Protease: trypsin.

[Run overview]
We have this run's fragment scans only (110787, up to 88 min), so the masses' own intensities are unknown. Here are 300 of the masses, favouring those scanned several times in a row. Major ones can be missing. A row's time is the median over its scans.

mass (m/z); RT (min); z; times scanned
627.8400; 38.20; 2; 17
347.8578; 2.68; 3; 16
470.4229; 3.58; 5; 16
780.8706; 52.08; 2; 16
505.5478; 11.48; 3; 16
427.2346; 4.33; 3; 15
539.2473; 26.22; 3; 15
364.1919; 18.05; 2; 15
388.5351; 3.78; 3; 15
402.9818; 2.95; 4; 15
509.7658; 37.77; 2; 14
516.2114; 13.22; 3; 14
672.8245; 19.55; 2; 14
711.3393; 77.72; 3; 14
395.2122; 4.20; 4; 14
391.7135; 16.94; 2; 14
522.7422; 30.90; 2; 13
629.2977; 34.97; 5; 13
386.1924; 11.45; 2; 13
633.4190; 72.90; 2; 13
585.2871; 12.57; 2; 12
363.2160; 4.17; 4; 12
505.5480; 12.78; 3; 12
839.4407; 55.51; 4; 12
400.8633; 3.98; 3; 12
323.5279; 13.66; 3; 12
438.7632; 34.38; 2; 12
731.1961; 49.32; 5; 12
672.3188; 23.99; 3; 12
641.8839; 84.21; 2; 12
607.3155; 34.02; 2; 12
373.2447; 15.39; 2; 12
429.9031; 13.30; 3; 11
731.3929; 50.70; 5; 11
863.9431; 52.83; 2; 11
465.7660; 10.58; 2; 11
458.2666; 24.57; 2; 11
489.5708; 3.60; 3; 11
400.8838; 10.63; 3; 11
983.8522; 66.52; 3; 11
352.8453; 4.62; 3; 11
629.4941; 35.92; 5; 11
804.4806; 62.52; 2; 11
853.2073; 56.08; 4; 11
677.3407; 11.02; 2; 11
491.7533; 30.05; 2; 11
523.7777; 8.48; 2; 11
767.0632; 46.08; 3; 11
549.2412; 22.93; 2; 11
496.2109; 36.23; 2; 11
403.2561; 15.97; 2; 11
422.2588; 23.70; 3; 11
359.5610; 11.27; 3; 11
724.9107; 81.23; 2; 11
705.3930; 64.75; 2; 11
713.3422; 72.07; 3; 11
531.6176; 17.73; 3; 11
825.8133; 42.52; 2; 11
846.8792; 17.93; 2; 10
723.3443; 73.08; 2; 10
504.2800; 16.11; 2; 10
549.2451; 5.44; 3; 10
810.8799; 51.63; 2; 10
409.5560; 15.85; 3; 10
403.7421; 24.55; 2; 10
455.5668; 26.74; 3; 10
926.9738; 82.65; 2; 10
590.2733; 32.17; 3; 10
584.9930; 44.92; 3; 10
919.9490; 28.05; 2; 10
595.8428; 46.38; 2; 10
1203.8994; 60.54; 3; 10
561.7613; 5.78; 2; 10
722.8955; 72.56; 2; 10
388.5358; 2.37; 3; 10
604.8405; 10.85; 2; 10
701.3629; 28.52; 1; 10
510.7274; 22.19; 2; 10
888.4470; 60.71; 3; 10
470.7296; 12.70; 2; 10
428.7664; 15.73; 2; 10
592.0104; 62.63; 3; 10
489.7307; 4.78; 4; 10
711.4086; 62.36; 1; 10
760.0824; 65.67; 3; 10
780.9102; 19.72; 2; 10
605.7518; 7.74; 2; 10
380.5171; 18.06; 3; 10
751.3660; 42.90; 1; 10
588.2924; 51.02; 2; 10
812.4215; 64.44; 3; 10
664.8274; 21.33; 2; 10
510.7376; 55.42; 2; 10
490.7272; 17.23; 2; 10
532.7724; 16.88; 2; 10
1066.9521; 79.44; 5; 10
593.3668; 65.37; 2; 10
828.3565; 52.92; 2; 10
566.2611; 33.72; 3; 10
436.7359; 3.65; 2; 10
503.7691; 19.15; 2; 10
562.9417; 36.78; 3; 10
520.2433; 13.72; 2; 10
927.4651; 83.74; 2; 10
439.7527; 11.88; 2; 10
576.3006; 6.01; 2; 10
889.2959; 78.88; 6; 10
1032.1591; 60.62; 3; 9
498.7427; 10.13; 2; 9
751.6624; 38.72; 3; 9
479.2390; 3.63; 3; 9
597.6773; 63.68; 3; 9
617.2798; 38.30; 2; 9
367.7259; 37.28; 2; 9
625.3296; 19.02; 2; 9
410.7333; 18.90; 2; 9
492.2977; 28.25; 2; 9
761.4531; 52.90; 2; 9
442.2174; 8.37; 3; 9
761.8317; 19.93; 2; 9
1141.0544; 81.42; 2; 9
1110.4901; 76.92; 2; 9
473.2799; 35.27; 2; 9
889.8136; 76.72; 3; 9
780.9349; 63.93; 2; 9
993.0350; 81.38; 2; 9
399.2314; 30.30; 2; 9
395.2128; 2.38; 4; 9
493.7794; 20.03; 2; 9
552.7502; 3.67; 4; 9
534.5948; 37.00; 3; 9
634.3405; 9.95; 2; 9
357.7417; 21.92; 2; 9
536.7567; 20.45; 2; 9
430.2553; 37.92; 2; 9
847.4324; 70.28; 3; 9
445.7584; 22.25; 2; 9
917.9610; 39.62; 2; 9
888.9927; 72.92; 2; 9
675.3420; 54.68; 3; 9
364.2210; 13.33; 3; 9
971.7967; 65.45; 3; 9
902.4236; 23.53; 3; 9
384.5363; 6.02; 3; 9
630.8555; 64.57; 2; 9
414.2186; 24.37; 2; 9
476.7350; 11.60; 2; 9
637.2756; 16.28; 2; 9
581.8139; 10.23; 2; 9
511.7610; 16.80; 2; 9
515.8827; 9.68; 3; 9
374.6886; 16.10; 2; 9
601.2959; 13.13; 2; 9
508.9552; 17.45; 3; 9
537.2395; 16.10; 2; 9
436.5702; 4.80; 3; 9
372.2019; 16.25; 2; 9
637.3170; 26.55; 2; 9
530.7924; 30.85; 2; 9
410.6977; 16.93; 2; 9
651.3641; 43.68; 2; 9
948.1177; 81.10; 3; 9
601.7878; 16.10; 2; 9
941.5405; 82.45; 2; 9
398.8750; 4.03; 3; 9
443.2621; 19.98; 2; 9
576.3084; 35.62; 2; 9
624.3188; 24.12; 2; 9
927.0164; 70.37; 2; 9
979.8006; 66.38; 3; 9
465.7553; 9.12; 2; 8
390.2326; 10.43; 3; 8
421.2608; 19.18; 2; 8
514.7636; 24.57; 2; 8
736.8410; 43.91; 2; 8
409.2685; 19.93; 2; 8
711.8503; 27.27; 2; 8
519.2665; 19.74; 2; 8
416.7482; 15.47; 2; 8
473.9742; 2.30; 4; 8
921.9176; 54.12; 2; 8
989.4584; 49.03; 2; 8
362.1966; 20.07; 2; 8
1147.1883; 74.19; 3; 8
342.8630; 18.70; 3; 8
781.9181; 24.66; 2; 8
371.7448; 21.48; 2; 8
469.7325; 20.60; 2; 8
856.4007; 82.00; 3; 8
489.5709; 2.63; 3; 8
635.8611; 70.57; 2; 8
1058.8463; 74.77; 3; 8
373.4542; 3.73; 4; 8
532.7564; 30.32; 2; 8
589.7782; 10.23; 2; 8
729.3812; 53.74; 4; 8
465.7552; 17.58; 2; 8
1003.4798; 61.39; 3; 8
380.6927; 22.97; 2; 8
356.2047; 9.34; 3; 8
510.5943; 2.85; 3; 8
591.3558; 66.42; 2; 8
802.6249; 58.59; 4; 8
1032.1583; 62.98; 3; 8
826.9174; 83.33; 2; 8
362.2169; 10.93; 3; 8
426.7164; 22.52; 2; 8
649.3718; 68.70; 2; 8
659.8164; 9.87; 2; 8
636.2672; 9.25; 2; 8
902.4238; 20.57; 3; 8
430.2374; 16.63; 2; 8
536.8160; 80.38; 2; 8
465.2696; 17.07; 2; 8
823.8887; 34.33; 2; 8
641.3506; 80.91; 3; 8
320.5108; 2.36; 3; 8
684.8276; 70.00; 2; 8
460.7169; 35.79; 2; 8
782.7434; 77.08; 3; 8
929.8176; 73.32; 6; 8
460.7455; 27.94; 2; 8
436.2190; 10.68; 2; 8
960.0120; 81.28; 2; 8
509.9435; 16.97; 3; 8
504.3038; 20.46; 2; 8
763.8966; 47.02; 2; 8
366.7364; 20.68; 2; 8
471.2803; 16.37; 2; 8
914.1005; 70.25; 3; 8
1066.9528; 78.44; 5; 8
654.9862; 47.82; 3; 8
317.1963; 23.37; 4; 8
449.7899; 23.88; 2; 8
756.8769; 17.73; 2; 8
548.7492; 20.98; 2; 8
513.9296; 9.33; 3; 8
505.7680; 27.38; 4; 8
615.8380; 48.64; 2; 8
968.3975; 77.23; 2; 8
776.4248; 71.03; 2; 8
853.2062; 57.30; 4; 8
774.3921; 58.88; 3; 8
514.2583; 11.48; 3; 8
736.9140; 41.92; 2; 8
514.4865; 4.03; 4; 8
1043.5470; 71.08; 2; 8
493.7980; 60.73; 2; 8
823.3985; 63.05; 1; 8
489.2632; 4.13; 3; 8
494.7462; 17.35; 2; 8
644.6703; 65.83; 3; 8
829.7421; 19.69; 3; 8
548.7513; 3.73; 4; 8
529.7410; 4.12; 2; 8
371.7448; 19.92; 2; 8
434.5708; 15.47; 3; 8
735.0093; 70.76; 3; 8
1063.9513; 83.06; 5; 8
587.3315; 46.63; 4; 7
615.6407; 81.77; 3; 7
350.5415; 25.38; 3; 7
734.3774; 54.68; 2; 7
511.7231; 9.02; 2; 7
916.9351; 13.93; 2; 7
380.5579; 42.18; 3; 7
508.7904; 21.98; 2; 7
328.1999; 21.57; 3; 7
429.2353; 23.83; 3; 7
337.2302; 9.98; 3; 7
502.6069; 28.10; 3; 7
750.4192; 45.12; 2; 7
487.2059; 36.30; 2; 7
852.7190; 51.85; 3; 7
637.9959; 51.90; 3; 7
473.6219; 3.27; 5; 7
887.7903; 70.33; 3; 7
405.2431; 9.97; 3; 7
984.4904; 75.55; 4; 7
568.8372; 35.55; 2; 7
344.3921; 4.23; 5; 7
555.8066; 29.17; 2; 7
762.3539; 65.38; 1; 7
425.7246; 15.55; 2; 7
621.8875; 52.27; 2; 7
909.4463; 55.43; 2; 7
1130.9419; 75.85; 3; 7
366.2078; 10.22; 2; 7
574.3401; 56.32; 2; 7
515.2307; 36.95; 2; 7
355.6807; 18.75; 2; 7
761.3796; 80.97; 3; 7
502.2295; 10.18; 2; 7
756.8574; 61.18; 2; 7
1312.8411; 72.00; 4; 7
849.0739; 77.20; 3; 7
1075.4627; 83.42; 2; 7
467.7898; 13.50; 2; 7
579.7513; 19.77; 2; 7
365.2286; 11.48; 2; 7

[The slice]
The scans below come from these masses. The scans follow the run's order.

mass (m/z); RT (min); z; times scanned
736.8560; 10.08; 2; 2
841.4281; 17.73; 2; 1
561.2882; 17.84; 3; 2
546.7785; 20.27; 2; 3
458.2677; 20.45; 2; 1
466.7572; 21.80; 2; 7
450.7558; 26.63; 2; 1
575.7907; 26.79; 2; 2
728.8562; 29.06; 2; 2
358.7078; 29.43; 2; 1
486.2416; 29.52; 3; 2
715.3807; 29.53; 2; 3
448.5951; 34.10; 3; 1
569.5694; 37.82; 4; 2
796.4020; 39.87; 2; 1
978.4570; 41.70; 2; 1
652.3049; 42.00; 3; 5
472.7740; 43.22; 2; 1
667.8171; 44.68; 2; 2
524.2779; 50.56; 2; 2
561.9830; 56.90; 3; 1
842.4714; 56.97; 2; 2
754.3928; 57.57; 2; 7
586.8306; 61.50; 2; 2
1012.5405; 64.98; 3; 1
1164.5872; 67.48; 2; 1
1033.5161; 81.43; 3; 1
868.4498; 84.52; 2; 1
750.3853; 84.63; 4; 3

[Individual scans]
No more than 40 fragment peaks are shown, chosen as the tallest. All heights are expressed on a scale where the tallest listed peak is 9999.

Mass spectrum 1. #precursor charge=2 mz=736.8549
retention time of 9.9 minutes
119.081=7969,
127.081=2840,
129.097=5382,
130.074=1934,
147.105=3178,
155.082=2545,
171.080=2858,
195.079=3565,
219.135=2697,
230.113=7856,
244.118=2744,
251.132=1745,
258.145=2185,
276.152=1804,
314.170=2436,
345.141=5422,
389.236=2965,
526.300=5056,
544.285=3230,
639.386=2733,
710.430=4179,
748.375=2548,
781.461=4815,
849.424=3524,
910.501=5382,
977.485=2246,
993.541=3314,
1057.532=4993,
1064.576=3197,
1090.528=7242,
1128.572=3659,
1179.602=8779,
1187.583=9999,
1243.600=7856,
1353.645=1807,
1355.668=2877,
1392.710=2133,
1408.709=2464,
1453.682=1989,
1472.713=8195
Fragment ions:
y2 +EK: 276.152
y3 +L: 389.236
y4 +H: 526.300
y5 +L: 639.386
y6 +A: 710.430
y7 +A: 781.461
y8 +E: 910.501
y9 +M(+15.99): 1057.532
y10 +A: 1128.572
y11 +D: 1243.600
b2 +TQ: 230.113
b3 +D: 345.141
y2-H2O: 258.145
y9-CH4SO: 993.541
y10-CH4SO: 1064.576
y11-CH4SO: 1179.602
y12-H2O: 1353.645
precursor: 1472.713
Matches:
1. TQDAM(+15.99)EAALHLEK: near certain, 99%

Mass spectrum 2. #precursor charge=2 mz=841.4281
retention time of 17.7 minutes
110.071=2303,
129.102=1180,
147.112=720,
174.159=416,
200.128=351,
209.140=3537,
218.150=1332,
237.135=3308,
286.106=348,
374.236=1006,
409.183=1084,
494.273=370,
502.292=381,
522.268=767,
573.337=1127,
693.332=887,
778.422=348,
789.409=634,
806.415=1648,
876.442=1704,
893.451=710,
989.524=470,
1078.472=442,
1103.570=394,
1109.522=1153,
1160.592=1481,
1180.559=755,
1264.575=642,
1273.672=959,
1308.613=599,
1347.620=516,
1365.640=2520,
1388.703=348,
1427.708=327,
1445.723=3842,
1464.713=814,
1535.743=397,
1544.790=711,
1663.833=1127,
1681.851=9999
Fragment ions:
y1 +K: 147.112
y2 +A: 218.150
y4 +GV: 374.236
y6 +AQ: 573.337
y8 +TD: 789.409
y9 +S: 876.442
y10 +I: 989.524
y11 +N: 1103.570
y12 +G: 1160.592
y13 +L: 1273.672
y14 +D: 1388.703
y15 +G: 1445.723
y16 +V: 1544.790
b2 +HV: 237.135
b4 +GD: 409.183
b5 +L: 522.268
b7 +GN: 693.332
b8 +I: 806.415
b9 +S: 893.451
b11 +TD: 1109.522
b12 +A: 1180.559
b13 +Q: 1308.613
b14 +G: 1365.640
b15 +V: 1464.713
b16 +A: 1535.743
y1-H2O: 129.102
y15-H2O: 1427.708
b14-H2O: 1347.620
a2: 209.140
a5: 494.273
a8: 778.422
precursor: 1681.851
imm. H: 110.071
Matches:
1. HVGDLGNISTDAQGVAK: near certain, 99%

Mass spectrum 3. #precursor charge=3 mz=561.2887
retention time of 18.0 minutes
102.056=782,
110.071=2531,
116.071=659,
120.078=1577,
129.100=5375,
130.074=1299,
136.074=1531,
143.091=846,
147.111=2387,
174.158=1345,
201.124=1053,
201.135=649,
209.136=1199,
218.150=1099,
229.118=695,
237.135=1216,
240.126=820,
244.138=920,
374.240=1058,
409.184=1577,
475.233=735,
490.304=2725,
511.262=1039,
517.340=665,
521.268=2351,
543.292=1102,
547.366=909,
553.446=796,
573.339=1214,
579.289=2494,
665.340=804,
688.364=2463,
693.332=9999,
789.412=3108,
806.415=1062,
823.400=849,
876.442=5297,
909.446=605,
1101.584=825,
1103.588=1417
Same neutral mass as scan 2, at another charge and at about the same time. The peaks in common include scan 2's b7, b8, y1, y2, y4, y6, y8 and y9.
Fragment ions:
y1 +K: 147.111
y2 +A: 218.150
y4 +GV: 374.240
y6 +AQ: 573.339
y7 +D: 688.364
y8 +T: 789.412
y9 +S: 876.442
b2 +HV: 237.135
b4 +GD: 409.184
b6 +LG: 579.289
b7 +N: 693.332
b8 +I: 806.415
y2-NH3: 201.124
a7: 665.340
internal-DL: 229.118
imm. H: 110.071
Matches:
1. HVGDLGNISTDAQGVAK: near certain, 99%

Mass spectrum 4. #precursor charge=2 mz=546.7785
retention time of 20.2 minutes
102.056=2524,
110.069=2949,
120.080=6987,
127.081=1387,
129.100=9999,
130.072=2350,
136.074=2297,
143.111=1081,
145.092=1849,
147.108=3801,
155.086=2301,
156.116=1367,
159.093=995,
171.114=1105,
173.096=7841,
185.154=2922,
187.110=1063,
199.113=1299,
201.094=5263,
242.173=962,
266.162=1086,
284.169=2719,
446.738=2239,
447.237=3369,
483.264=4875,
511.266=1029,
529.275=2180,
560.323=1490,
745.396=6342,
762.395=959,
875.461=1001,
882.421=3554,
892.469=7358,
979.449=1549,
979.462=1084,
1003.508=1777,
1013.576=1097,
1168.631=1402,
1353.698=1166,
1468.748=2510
Fragment ions:
y2 +HK: 284.169
y3 +Y: 447.237
y4 +L: 560.323
y6 +GQ: 745.396
y7 +F: 892.469
y7(2+): 446.738
y8(2+) +E: 511.266
y2-H2O: 266.162
y8-H2O: 1003.508
imm. E: 102.056
imm. H: 110.069
imm. F: 120.080
imm. Y: 136.074
Matches:
1. AEFGQLYHK: near certain, 99%

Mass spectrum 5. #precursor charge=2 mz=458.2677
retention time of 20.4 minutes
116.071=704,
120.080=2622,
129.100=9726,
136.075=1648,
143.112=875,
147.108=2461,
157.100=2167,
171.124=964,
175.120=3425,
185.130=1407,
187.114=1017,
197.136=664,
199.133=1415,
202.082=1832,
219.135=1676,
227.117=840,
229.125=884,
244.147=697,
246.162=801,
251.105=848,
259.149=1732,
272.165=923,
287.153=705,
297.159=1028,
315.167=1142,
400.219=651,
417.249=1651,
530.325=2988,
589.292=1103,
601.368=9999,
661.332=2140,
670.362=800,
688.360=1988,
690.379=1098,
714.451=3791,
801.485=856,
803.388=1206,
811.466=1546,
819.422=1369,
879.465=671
Fragment ions:
y1 +R: 175.120
y3 +IE: 417.249
y5 +AL: 601.368
y6 +I: 714.451
y7 +S: 801.485
b2 +NS: 202.082
b3 +I: 315.167
y3-NH3: 400.219
b3-H2O: 297.159
Matches:
1. NSIALIER: near certain, 99%

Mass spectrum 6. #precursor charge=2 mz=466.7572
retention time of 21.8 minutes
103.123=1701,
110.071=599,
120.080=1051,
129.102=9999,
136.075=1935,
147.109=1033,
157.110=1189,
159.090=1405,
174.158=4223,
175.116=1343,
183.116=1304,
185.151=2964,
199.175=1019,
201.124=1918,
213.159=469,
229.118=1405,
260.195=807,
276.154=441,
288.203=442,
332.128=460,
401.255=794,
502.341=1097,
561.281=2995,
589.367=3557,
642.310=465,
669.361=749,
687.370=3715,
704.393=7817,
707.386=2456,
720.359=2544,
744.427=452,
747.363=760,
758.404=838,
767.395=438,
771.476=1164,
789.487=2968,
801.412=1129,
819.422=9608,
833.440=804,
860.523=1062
Fragment ions:
y1 +R: 175.116
y2 +L: 288.203
y5 +STL: 589.367
y6 +D: 704.393
y7 +D: 819.422
b2 +LD: 229.118
y6-NH3: 687.370
y7-H2O: 801.412
a2: 201.124
Matches:
1. LDDSTLLR: near certain, 99%

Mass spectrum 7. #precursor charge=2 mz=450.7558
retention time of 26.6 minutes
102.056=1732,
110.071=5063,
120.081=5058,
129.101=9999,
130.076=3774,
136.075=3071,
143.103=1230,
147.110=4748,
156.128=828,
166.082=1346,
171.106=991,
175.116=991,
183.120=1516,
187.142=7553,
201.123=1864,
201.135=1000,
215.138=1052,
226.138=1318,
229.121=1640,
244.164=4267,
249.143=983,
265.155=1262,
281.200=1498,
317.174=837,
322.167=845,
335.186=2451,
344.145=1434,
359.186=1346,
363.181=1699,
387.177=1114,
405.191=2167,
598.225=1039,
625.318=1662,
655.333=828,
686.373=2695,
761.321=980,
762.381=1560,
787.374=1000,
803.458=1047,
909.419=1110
Fragment ions: none made
Matches: unassigned

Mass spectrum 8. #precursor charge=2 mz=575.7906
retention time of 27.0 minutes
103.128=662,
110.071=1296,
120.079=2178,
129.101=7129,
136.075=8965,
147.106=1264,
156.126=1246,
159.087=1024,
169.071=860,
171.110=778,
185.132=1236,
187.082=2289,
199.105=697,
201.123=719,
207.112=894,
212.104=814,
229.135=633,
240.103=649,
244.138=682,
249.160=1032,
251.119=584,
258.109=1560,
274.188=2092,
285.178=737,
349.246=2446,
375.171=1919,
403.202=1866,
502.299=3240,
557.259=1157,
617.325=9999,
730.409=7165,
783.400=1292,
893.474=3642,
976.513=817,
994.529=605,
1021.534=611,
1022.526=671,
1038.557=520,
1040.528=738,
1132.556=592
Fragment ions:
y2 +VR: 274.188
y4 +VE: 502.299
y5 +D: 617.325
y6 +I: 730.409
y7 +Y: 893.474
y9 +GA: 1021.534
b3 +EGA: 258.109
imm. Y: 136.075
Matches:
1. EGAYIDVEVR: near certain, 99%

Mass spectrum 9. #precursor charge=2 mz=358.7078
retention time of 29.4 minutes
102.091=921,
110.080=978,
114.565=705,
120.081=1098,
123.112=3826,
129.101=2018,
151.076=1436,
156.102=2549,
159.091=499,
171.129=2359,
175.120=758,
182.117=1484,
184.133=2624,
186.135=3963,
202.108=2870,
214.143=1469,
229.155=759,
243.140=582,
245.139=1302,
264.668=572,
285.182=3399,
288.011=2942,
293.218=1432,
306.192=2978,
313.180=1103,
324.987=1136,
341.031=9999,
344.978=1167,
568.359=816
Fragment ions: none made
Matches: none found

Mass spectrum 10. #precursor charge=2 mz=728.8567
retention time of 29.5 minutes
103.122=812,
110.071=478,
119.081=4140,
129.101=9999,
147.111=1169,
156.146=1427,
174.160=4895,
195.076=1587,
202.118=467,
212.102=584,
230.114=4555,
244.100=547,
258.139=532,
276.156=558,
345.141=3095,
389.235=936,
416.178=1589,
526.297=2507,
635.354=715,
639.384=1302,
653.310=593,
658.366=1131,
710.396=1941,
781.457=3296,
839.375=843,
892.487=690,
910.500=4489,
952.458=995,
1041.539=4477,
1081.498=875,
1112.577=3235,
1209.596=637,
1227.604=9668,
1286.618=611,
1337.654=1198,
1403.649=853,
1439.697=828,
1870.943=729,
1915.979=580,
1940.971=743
Relative to scan 1, the neutral mass is about 16.00 Da lighter. Recurring here: that scan's b2, b3, y2, y3, y4, y5, y7 and y8. Moved by the same mass: scan 1's y9 to 1041.539, y10 to 1112.577, y11 to 1227.604.
Fragment ions:
y1 +K: 147.111
y2 +E: 276.156
y3 +L: 389.235
y4 +H: 526.297
y5 +L: 639.384
y7 +AA: 781.457
y8 +E: 910.500
y9 +M: 1041.539
y10 +A: 1112.577
y11 +D: 1227.604
b2 +TQ: 230.114
b3 +D: 345.141
b4 +A: 416.178
y1-H2O: 129.101
y8-H2O: 892.487
y11-H2O: 1209.596
y12-H2O: 1337.654
b2-H2O: 212.102
a2: 202.118
imm. H: 110.071
Matches:
1. TQDAMEAALHLEK: near certain, 99%

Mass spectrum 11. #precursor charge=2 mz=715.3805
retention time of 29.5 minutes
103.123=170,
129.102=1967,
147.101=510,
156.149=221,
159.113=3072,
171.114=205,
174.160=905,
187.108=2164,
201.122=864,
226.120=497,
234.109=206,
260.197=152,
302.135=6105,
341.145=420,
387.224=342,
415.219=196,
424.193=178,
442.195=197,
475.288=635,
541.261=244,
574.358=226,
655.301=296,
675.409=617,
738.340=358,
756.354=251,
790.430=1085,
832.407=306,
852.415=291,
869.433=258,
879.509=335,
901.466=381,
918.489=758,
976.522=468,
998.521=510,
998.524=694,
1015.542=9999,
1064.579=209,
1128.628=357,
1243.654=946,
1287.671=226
Fragment ions:
y2 +LK: 260.197
y4 +NT: 475.288
y5 +V: 574.358
y6 +T: 675.409
y7 +D: 790.430
y8 +Q: 918.489
y9 +P: 1015.542
y10 +L: 1128.628
y11 +D: 1243.654
b2 +SV: 187.108
b3 +D: 302.135
b4 +L: 415.219
y1-H2O: 129.102
y8-NH3: 901.466
y9-NH3: 998.521
a2: 159.113
a4: 387.224
internal-TV: 201.122
internal-PQ: 226.120
internal-PQD: 341.145
internal-PQDT: 442.195
internal-PQDTV: 541.261
internal-PQDTVN: 655.301
Matches:
1. SVDLPQDTVNTLK: near certain, 99%

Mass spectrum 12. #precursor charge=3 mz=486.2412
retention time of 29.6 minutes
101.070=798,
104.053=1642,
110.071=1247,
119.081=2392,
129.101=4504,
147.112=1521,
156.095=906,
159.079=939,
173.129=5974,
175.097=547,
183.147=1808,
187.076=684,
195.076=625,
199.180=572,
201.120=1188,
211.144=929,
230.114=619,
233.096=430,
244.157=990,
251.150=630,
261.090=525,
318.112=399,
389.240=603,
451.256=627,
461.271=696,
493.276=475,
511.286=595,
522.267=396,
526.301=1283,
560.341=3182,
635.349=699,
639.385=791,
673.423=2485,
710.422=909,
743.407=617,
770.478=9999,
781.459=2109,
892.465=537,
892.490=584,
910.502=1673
The same neutral mass as scan 10, in a different charge state and at about the same time. Recurring here: scan 10's b2, y1, y3, y4, y5, y7 and y8.
Fragment ions:
y1 +K: 147.112
y3 +LE: 389.240
y4 +H: 526.301
y5 +L: 639.385
y6 +A: 710.422
y7 +A: 781.459
y8 +E: 910.502
b2 +TQ: 230.114
y8-H2O: 892.490
internal-DAM: 318.112
internal-LHLE: 493.276
imm. Q: 101.070
imm. M: 104.053
imm. H: 110.071
Matches:
1. TQDAMEAALHLEK: near certain, 99%

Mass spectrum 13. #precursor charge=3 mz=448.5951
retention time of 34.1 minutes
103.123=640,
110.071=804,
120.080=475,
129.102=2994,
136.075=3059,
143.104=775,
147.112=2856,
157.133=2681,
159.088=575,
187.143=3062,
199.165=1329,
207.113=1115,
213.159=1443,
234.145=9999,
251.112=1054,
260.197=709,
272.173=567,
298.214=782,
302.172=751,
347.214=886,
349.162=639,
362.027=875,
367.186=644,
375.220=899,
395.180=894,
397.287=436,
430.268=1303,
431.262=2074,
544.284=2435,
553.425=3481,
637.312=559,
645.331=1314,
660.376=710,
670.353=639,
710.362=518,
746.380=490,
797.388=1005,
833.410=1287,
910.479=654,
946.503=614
Fragment ions:
y2 +PR: 272.173
y5 +GNT: 544.284
y6 +T: 645.331
y7 +T: 746.380
y8 +S: 833.410
y9 +L: 946.503
b3 +ALI: 298.214
b4 +V: 397.287
a2: 157.133
Matches:
1. ALIVLSTTGNTPR picked at isotope +1: near certain, 99%

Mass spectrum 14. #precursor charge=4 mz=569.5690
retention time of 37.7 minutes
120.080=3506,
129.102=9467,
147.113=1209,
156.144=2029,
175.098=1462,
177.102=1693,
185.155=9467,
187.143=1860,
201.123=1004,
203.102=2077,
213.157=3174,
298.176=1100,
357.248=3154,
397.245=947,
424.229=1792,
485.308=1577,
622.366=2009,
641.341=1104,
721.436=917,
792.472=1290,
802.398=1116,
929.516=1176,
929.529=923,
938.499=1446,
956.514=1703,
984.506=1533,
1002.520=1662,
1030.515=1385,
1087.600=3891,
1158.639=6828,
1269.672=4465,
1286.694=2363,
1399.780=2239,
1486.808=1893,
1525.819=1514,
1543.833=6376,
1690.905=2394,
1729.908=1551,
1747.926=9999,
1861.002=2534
Fragment ions:
y1 +K: 147.113
y3 +PL: 357.248
y5 +GA: 485.308
y6 +H: 622.366
y7 +V: 721.436
y8 +A: 792.472
y9 +H: 929.529
y11 +GT: 1087.600
y12 +A: 1158.639
y13 +Q: 1286.694
y14 +L: 1399.780
y15 +S: 1486.808
y16 +G: 1543.833
y17 +F: 1690.905
y18 +G: 1747.926
y19 +I: 1861.002
b2 +LV: 213.157
y1-H2O: 129.102
y13-NH3: 1269.672
y16-H2O: 1525.819
y18-H2O: 1729.908
b4-H2O: 397.245
internal-VT: 201.123
internal-TT: 203.102
imm. F: 120.080
Matches:
1. LVTTIGFGSLQAGTHAVHGAPLK: near certain, 99%

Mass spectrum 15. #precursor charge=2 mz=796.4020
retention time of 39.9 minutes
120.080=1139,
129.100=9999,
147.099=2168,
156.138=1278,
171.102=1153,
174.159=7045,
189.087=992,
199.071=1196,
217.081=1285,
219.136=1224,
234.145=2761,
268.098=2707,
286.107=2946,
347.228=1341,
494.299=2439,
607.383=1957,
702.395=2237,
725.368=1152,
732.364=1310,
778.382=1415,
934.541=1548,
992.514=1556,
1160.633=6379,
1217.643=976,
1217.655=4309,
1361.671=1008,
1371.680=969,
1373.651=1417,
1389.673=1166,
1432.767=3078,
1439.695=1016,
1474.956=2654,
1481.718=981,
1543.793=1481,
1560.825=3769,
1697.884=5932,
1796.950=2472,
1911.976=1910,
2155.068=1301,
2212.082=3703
Fragment ions:
y2 +SK: 234.145
y3 +L: 347.228
y4 +F: 494.299
y5 +I: 607.383
y8 +NNV: 934.541
y10 +PE: 1160.633
y11 +G: 1217.655
b2 +DT: 217.081
b2-H2O: 199.071
b3-H2O: 286.107
a2: 189.087
imm. F: 120.080
Matches:
1. DTSAGPENNVIFLSK: near certain, 99%

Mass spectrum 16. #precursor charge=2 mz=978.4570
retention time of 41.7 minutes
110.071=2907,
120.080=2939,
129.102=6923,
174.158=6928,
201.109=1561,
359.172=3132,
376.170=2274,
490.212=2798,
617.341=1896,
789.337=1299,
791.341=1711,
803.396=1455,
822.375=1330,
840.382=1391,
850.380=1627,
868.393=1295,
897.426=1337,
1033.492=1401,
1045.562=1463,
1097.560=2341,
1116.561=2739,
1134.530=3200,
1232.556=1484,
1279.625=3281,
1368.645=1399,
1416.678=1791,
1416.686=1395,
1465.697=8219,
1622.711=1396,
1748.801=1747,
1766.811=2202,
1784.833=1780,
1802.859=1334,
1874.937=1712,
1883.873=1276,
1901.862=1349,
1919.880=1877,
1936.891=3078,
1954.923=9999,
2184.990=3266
Fragment ions:
y5: 617.341
y9: 1033.492
y12 +SFT: 1368.645
y13 +P: 1465.697
b3 +MPF: 376.170
b4 +N: 490.212
y1-H2O: 129.102
internal-PFN: 359.172
imm. H: 110.071
imm. F: 120.080
Matches:
1. MPFNPSFTTEADFHVSK picked at isotope +1: near certain, 99%

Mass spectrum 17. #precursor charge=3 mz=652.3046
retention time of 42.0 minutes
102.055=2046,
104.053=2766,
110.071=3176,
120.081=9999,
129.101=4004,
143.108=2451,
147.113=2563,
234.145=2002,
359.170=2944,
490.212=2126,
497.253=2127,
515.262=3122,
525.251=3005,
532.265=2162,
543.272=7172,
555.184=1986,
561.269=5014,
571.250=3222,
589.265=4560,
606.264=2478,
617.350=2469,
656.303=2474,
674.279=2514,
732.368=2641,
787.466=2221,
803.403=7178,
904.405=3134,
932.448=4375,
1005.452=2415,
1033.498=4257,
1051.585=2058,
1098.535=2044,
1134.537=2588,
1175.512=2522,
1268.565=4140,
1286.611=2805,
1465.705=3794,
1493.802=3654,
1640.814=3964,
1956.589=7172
Fragment ions:
y1 +K: 147.113
y2 +S: 234.145
y5 +FHV: 617.350
y6 +D: 732.368
y7 +A: 803.403
y8 +E: 932.448
y9 +T: 1033.498
y10 +T: 1134.537
y13 +PSF: 1465.705
b4: 490.212
y1-H2O: 129.101
b8-H2O: 904.405
b9-H2O: 1005.452
internal-PFN: 359.170
imm. E: 102.055
imm. M: 104.053
imm. H: 110.071
imm. F: 120.081
Matches:
1. MPFNPSFTTEADFHVSK: near certain, 99%

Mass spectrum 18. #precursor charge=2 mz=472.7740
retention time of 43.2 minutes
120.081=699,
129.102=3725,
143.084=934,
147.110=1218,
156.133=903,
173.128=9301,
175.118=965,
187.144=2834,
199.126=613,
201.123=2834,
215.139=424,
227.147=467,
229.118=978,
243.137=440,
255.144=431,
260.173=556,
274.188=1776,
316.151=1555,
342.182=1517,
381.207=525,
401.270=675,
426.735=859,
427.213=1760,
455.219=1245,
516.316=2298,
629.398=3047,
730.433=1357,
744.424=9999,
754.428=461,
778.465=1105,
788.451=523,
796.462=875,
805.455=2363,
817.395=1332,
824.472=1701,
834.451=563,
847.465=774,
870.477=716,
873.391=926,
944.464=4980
Fragment ions:
y1 +R: 175.118
y2 +V: 274.188
y4 +LE: 516.316
y5 +L: 629.398
y6 +D: 744.424
b2 +SL: 201.123
b3 +D: 316.151
a2: 173.128
internal-LD: 229.118
Matches:
1. SLDLLEVR: near certain, 98%

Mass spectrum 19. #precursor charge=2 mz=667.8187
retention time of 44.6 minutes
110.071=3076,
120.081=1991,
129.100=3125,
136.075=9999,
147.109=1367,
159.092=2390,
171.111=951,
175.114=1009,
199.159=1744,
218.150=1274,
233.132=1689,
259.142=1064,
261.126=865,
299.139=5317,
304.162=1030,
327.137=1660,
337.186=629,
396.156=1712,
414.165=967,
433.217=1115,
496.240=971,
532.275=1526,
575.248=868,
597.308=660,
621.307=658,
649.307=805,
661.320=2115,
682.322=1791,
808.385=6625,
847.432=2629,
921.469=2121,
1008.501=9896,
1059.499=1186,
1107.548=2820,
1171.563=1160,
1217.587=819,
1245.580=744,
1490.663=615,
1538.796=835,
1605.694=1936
Fragment ions:
y2 +ER: 304.162
y4 +VE: 532.275
y5 +E: 661.320
y6 +F: 808.385
y7 +I: 921.469
y8 +S: 1008.501
y9 +Y: 1171.563
b2 +YY: 327.137
b3 +S: 414.165
y8-NH3(2+): 496.240
b3-H2O: 396.156
a2: 299.139
imm. F: 120.081
imm. Y: 136.075
Matches:
1. YYSIFEVEER: near certain, 99%

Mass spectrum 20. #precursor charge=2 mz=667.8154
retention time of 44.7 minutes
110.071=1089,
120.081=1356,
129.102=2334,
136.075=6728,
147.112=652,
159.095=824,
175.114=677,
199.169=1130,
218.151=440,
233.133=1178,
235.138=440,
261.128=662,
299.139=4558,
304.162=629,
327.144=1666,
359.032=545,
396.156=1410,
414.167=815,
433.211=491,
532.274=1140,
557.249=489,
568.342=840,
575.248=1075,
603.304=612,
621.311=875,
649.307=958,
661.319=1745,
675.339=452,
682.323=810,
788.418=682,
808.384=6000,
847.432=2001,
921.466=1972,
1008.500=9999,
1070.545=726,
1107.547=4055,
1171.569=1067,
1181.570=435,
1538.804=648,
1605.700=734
Same precursor as scan 19 and at about the same time. The peaks in common include scan 19's b3, y2, y4, y5, y6, y7, y8 and y9.
Fragment ions:
y2 +ER: 304.162
y3 +E: 433.211
y4 +V: 532.274
y5 +E: 661.319
y6 +F: 808.384
y7 +I: 921.466
y8 +S: 1008.500
y9 +Y: 1171.569
b3 +YYS: 414.167
b3-H2O: 396.156
a2: 299.139
imm. F: 120.081
imm. Y: 136.075
Matches:
1. YYSIFEVEER: near certain, 99%

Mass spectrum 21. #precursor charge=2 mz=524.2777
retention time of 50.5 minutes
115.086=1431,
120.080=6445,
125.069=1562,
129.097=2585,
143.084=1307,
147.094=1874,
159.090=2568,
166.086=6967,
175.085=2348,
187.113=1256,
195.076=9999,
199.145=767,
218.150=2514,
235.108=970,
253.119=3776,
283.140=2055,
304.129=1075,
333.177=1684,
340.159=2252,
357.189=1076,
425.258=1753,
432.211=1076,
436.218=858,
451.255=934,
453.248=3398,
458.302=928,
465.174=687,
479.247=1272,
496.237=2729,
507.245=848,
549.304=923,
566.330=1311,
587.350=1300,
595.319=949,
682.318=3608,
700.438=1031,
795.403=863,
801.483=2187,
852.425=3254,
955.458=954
Fragment ions:
y1 +F: 166.086
y2 +S: 253.119
y5 +IIS: 566.330
b2 +AA: 143.084
b7: 595.319
y2-H2O: 235.108
b2-H2O: 125.069
a2: 115.086
internal-PGQ: 283.140
internal-PGQGI: 453.248
imm. F: 120.080
Matches:
1. AAPGQGIISSF: near certain, 99%

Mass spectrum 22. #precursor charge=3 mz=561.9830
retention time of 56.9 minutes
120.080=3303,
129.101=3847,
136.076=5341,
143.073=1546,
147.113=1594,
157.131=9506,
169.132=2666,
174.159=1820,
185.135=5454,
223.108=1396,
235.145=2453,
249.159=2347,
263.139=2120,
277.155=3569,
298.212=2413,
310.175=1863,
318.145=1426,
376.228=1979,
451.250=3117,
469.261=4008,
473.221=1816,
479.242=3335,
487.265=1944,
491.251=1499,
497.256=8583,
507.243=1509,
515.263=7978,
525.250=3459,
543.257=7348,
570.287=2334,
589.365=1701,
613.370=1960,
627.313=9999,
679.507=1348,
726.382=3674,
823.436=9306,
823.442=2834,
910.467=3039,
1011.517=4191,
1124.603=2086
Fragment ions:
y1 +K: 147.113
y2 +Y: 310.175
y4 +PY: 570.287
y5 +G: 627.313
y6 +V: 726.382
y7 +P: 823.436
y8 +S: 910.467
y9 +T: 1011.517
y10 +I: 1124.603
b3 +ALL: 298.212
y1-H2O: 129.101
y9-H2O(2+): 497.256
a2: 157.131
internal-YV-CO: 235.145
internal-LY-CO: 249.159
internal-YV: 263.139
internal-LY: 277.155
internal-GPY: 318.145
imm. Y: 136.076
Matches:
1. ALLYVITSPVGPYYK: near certain, 99%

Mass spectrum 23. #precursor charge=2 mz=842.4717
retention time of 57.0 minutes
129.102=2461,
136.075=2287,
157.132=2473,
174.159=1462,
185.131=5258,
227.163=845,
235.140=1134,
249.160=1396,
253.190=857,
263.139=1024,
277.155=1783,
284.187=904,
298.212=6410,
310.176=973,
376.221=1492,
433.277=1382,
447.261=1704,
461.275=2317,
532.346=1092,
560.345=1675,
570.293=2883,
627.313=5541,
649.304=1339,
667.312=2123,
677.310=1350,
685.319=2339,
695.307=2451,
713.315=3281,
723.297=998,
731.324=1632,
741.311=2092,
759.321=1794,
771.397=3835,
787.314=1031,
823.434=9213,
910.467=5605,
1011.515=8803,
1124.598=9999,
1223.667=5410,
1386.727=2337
Same neutral mass as scan 22, at another charge and at about the same time. The peaks in common include that scan's b3, y2, y4, y5, y7, y8, y9 and y10.
Fragment ions:
y2 +YK: 310.176
y4 +PY: 570.293
y5 +G: 627.313
y7 +PV: 823.434
y8 +S: 910.467
y9 +T: 1011.515
y10 +I: 1124.598
y11 +V: 1223.667
y12 +Y: 1386.727
b2 +AL: 185.131
b3 +L: 298.212
b4 +Y: 461.275
b5 +V: 560.345
y1-H2O: 129.102
a2: 157.132
a4: 433.277
a5: 532.346
internal-LY-CO: 249.160
internal-YV: 263.139
internal-LY: 277.155
internal-LYV: 376.221
imm. Y: 136.075
Matches:
1. ALLYVITSPVGPYYK: near certain, 99%

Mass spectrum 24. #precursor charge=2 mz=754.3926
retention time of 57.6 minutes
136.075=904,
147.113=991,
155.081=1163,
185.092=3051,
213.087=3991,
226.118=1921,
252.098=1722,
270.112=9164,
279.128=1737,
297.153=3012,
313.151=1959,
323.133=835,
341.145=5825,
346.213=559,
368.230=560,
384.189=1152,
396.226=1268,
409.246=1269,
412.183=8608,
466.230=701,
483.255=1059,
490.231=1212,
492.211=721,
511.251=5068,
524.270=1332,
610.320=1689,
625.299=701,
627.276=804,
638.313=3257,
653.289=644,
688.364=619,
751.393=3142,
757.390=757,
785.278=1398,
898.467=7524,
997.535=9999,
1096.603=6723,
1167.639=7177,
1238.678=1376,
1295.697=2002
Fragment ions:
y1 +K: 147.113
y3 +YV: 409.246
y4 +D: 524.270
y5 +N: 638.313
y6 +I: 751.393
y7 +F: 898.467
y8 +V: 997.535
y9 +V: 1096.603
y10 +A: 1167.639
y11 +A: 1238.678
y12 +G: 1295.697
b2 +DP: 213.087
b4 +GA: 341.145
b5 +A: 412.183
b6 +V: 511.251
b7 +V: 610.320
b8 +F: 757.390
y13-NH3(2+): 688.364
b3-H2O: 252.098
b4-H2O: 323.133
a2: 185.092
a4: 313.151
a5: 384.189
a6: 483.255
internal-PG: 155.081
internal-PGA: 226.118
internal-PGAA: 297.153
internal-VVF: 346.213
internal-PGAAV: 396.226
internal-FIND: 490.231
internal-NDYV: 492.211
imm. Y: 136.075
Matches:
1. DPGAAVVFINDYVK: near certain, 99%

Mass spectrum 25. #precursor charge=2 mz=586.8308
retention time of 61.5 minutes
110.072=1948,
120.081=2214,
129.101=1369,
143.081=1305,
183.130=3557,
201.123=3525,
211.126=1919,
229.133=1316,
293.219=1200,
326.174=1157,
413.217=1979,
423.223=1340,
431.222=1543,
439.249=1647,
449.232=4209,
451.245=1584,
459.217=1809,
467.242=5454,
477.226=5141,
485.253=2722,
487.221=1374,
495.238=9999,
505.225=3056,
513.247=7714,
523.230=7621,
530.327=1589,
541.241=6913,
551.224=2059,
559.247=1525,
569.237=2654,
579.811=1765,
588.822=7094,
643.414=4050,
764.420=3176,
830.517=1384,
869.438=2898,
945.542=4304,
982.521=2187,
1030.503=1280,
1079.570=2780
Fragment ions:
y4: 530.327
Matches:
1. KESQPALELR picked at isotope +2: toss-up, 55%

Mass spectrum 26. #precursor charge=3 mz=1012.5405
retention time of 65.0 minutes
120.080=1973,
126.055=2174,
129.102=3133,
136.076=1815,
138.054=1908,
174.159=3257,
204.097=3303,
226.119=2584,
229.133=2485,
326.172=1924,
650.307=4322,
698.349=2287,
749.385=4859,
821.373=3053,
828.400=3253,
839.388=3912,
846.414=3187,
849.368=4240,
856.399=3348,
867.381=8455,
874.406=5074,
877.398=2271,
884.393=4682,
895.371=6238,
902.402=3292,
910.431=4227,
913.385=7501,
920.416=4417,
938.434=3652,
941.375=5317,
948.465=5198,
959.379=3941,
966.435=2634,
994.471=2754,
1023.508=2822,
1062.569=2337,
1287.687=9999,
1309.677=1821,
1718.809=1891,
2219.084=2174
Fragment ions:
y7: 650.307
y8 +V: 749.385
y11 +ITV: 1062.569
y13 +PQ: 1287.687
b14: 1309.677
y1-H2O: 129.102
Matches:
1. LQDALAPLGGGSQTPIDLPQITVVGSQSSGK picked at isotope +1: toss-up, 60%

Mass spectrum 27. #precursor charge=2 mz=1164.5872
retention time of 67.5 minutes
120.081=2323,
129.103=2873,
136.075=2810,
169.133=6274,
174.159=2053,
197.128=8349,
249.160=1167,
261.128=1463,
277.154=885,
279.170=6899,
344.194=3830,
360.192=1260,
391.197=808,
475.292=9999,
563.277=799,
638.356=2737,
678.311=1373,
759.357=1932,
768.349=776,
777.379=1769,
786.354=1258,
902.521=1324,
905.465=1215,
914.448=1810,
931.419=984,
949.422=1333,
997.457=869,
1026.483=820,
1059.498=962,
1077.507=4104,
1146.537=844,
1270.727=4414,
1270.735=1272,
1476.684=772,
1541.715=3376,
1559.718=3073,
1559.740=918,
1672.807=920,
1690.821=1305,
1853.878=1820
Fragment ions:
y2 +FL: 279.170
y4 +PV: 475.292
y5 +Y: 638.356
b2 +YL: 277.154
b3 +N: 391.197
b5 +TA: 563.277
b6 +D: 678.311
b7 +V: 777.379
b8 +K: 905.465
b13: 1476.684
b15 +TL: 1690.821
b16 +Y: 1853.878
b14-H2O: 1559.718
b15-H2O: 1672.807
a2: 249.160
internal-PV-CO: 169.133
internal-PV: 197.128
internal-PVF: 344.194
internal-YPV: 360.192
imm. F: 120.081
imm. Y: 136.075
Matches:
1. YLNTADVKPEEDTTLYPVFL: near certain, 99%

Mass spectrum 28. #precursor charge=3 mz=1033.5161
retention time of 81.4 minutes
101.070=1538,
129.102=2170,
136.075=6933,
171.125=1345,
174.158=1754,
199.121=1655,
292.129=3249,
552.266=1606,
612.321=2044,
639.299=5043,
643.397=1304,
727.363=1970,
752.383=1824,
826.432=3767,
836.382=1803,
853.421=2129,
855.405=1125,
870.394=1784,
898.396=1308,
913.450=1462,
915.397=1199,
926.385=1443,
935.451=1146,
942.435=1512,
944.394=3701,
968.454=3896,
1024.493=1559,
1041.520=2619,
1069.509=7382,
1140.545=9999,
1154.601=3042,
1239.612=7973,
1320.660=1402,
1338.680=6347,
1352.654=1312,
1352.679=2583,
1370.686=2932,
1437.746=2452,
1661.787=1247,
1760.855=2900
Fragment ions:
y4: 552.266
y5 +S: 639.299
y6 +I: 752.383
y7 +T: 853.421
y8 +D: 968.454
y9 +T: 1069.509
y10 +A: 1140.545
y11 +V: 1239.612
y12 +V: 1338.680
y13 +V: 1437.746
b7: 727.363
b8 +V: 826.432
b9 +S: 913.450
b10 +Q: 1041.520
b11 +L: 1154.601
b13 +SE: 1370.686
b15 +YQ: 1661.787
b16 +V: 1760.855
y1-H2O: 129.102
y12-H2O: 1320.660
b10-NH3: 1024.493
b13-H2O: 1352.679
internal-YQ: 292.129
imm. Q: 101.070
imm. Y: 136.075
Matches:
1. VLDGLNDVSQLSEYQVVVATDTISFEEK: near certain, 99%

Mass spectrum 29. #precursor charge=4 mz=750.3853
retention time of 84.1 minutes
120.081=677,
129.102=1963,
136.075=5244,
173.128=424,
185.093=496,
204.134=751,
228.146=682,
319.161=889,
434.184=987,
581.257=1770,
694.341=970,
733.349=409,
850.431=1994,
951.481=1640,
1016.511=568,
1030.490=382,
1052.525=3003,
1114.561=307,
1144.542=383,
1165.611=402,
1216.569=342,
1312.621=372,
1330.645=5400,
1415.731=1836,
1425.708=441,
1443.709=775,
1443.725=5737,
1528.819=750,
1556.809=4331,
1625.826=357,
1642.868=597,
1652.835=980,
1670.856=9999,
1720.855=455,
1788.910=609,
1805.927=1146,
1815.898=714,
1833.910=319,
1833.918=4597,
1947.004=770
Fragment ions:
y2 +GK: 204.134
y3 +D: 319.161
y4 +D: 434.184
y5 +F: 581.257
y6 +L: 694.341
y8 +VG: 850.431
y9 +T: 951.481
y10 +T: 1052.525
y11 +L: 1165.611
b9: 1114.561
b11 +TD: 1330.645
b12 +I: 1443.725
b13 +L: 1556.809
b14 +N: 1670.856
b15 +Y: 1833.918
b16 +L: 1947.004
y1-H2O: 129.102
y7-H2O: 733.349
b11-H2O: 1312.621
b12-H2O: 1425.708
b14-H2O: 1652.835
b15-H2O: 1815.898
a12: 1415.731
a13: 1528.819
a14: 1642.868
a15: 1805.927
imm. F: 120.081
imm. Y: 136.075
Matches:
1. KVWLSFTHDTDILNYLTTVGLFDDGK: near certain, 99%

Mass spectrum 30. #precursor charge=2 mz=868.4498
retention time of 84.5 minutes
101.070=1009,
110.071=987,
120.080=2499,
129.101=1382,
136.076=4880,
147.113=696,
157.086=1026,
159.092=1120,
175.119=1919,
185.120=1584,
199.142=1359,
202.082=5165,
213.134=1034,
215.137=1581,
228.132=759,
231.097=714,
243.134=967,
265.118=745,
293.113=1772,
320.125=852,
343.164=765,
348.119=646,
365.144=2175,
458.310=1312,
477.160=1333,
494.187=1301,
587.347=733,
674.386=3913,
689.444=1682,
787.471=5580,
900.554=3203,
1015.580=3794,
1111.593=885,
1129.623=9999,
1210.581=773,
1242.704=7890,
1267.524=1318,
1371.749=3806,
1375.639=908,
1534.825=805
Fragment ions:
y1 +R: 175.119
y4 +LGI: 458.310
y5 +Q(+0.98): 587.347
y6 +S: 674.386
y7 +L: 787.471
y8 +I: 900.554
y9 +D: 1015.580
y10 +N: 1129.623
y11 +L: 1242.704
y12 +E: 1371.749
y13 +Y: 1534.825
b2 +SN: 202.082
b3 +Y: 365.144
b4 +E: 494.187
b3-NH3: 348.119
b4-NH3: 477.160
internal-LN: 228.132
internal-EL: 243.134
internal-YE-CO: 265.118
internal-YE: 293.113
internal-LND: 343.164
imm. Y: 136.076
Matches:
1. SNYELNDILSQ(+0.98)LGIR: near certain, 99%

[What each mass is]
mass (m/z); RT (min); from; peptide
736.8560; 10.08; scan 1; TQDAM(+15.99)EAALHLEK
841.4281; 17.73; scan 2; HVGDLGNISTDAQGVAK
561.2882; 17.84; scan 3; HVGDLGNISTDAQGVAK
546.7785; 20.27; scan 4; AEFGQLYHK
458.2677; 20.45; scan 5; NSIALIER
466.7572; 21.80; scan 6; LDDSTLLR
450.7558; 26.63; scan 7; unknown
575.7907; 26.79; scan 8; EGAYIDVEVR
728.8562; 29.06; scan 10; TQDAMEAALHLEK
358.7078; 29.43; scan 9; unknown
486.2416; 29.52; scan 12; TQDAMEAALHLEK
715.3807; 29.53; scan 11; SVDLPQDTVNTLK
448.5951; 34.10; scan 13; ALIVLSTTGNTPR picked at isotope +1
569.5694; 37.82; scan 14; LVTTIGFGSLQAGTHAVHGAPLK
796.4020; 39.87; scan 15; DTSAGPENNVIFLSK
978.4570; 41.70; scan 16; MPFNPSFTTEADFHVSK picked at isotope +1
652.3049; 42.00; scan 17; MPFNPSFTTEADFHVSK
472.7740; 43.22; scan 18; SLDLLEVR
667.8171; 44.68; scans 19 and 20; YYSIFEVEER
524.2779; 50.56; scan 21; AAPGQGIISSF
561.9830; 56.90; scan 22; ALLYVITSPVGPYYK
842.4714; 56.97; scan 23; ALLYVITSPVGPYYK
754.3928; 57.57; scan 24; DPGAAVVFINDYVK
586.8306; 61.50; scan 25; KESQPALELR picked at isotope +2 (uncertain)
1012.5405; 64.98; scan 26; LQDALAPLGGGSQTPIDLPQITVVGSQSSGK picked at isotope +1 (uncertain)
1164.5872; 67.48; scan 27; YLNTADVKPEEDTTLYPVFL
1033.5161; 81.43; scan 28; VLDGLNDVSQLSEYQVVVATDTISFEEK
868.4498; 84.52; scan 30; SNYELNDILSQ(+0.98)LGIR
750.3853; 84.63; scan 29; KVWLSFTHDTDILNYLTTVGLFDDGK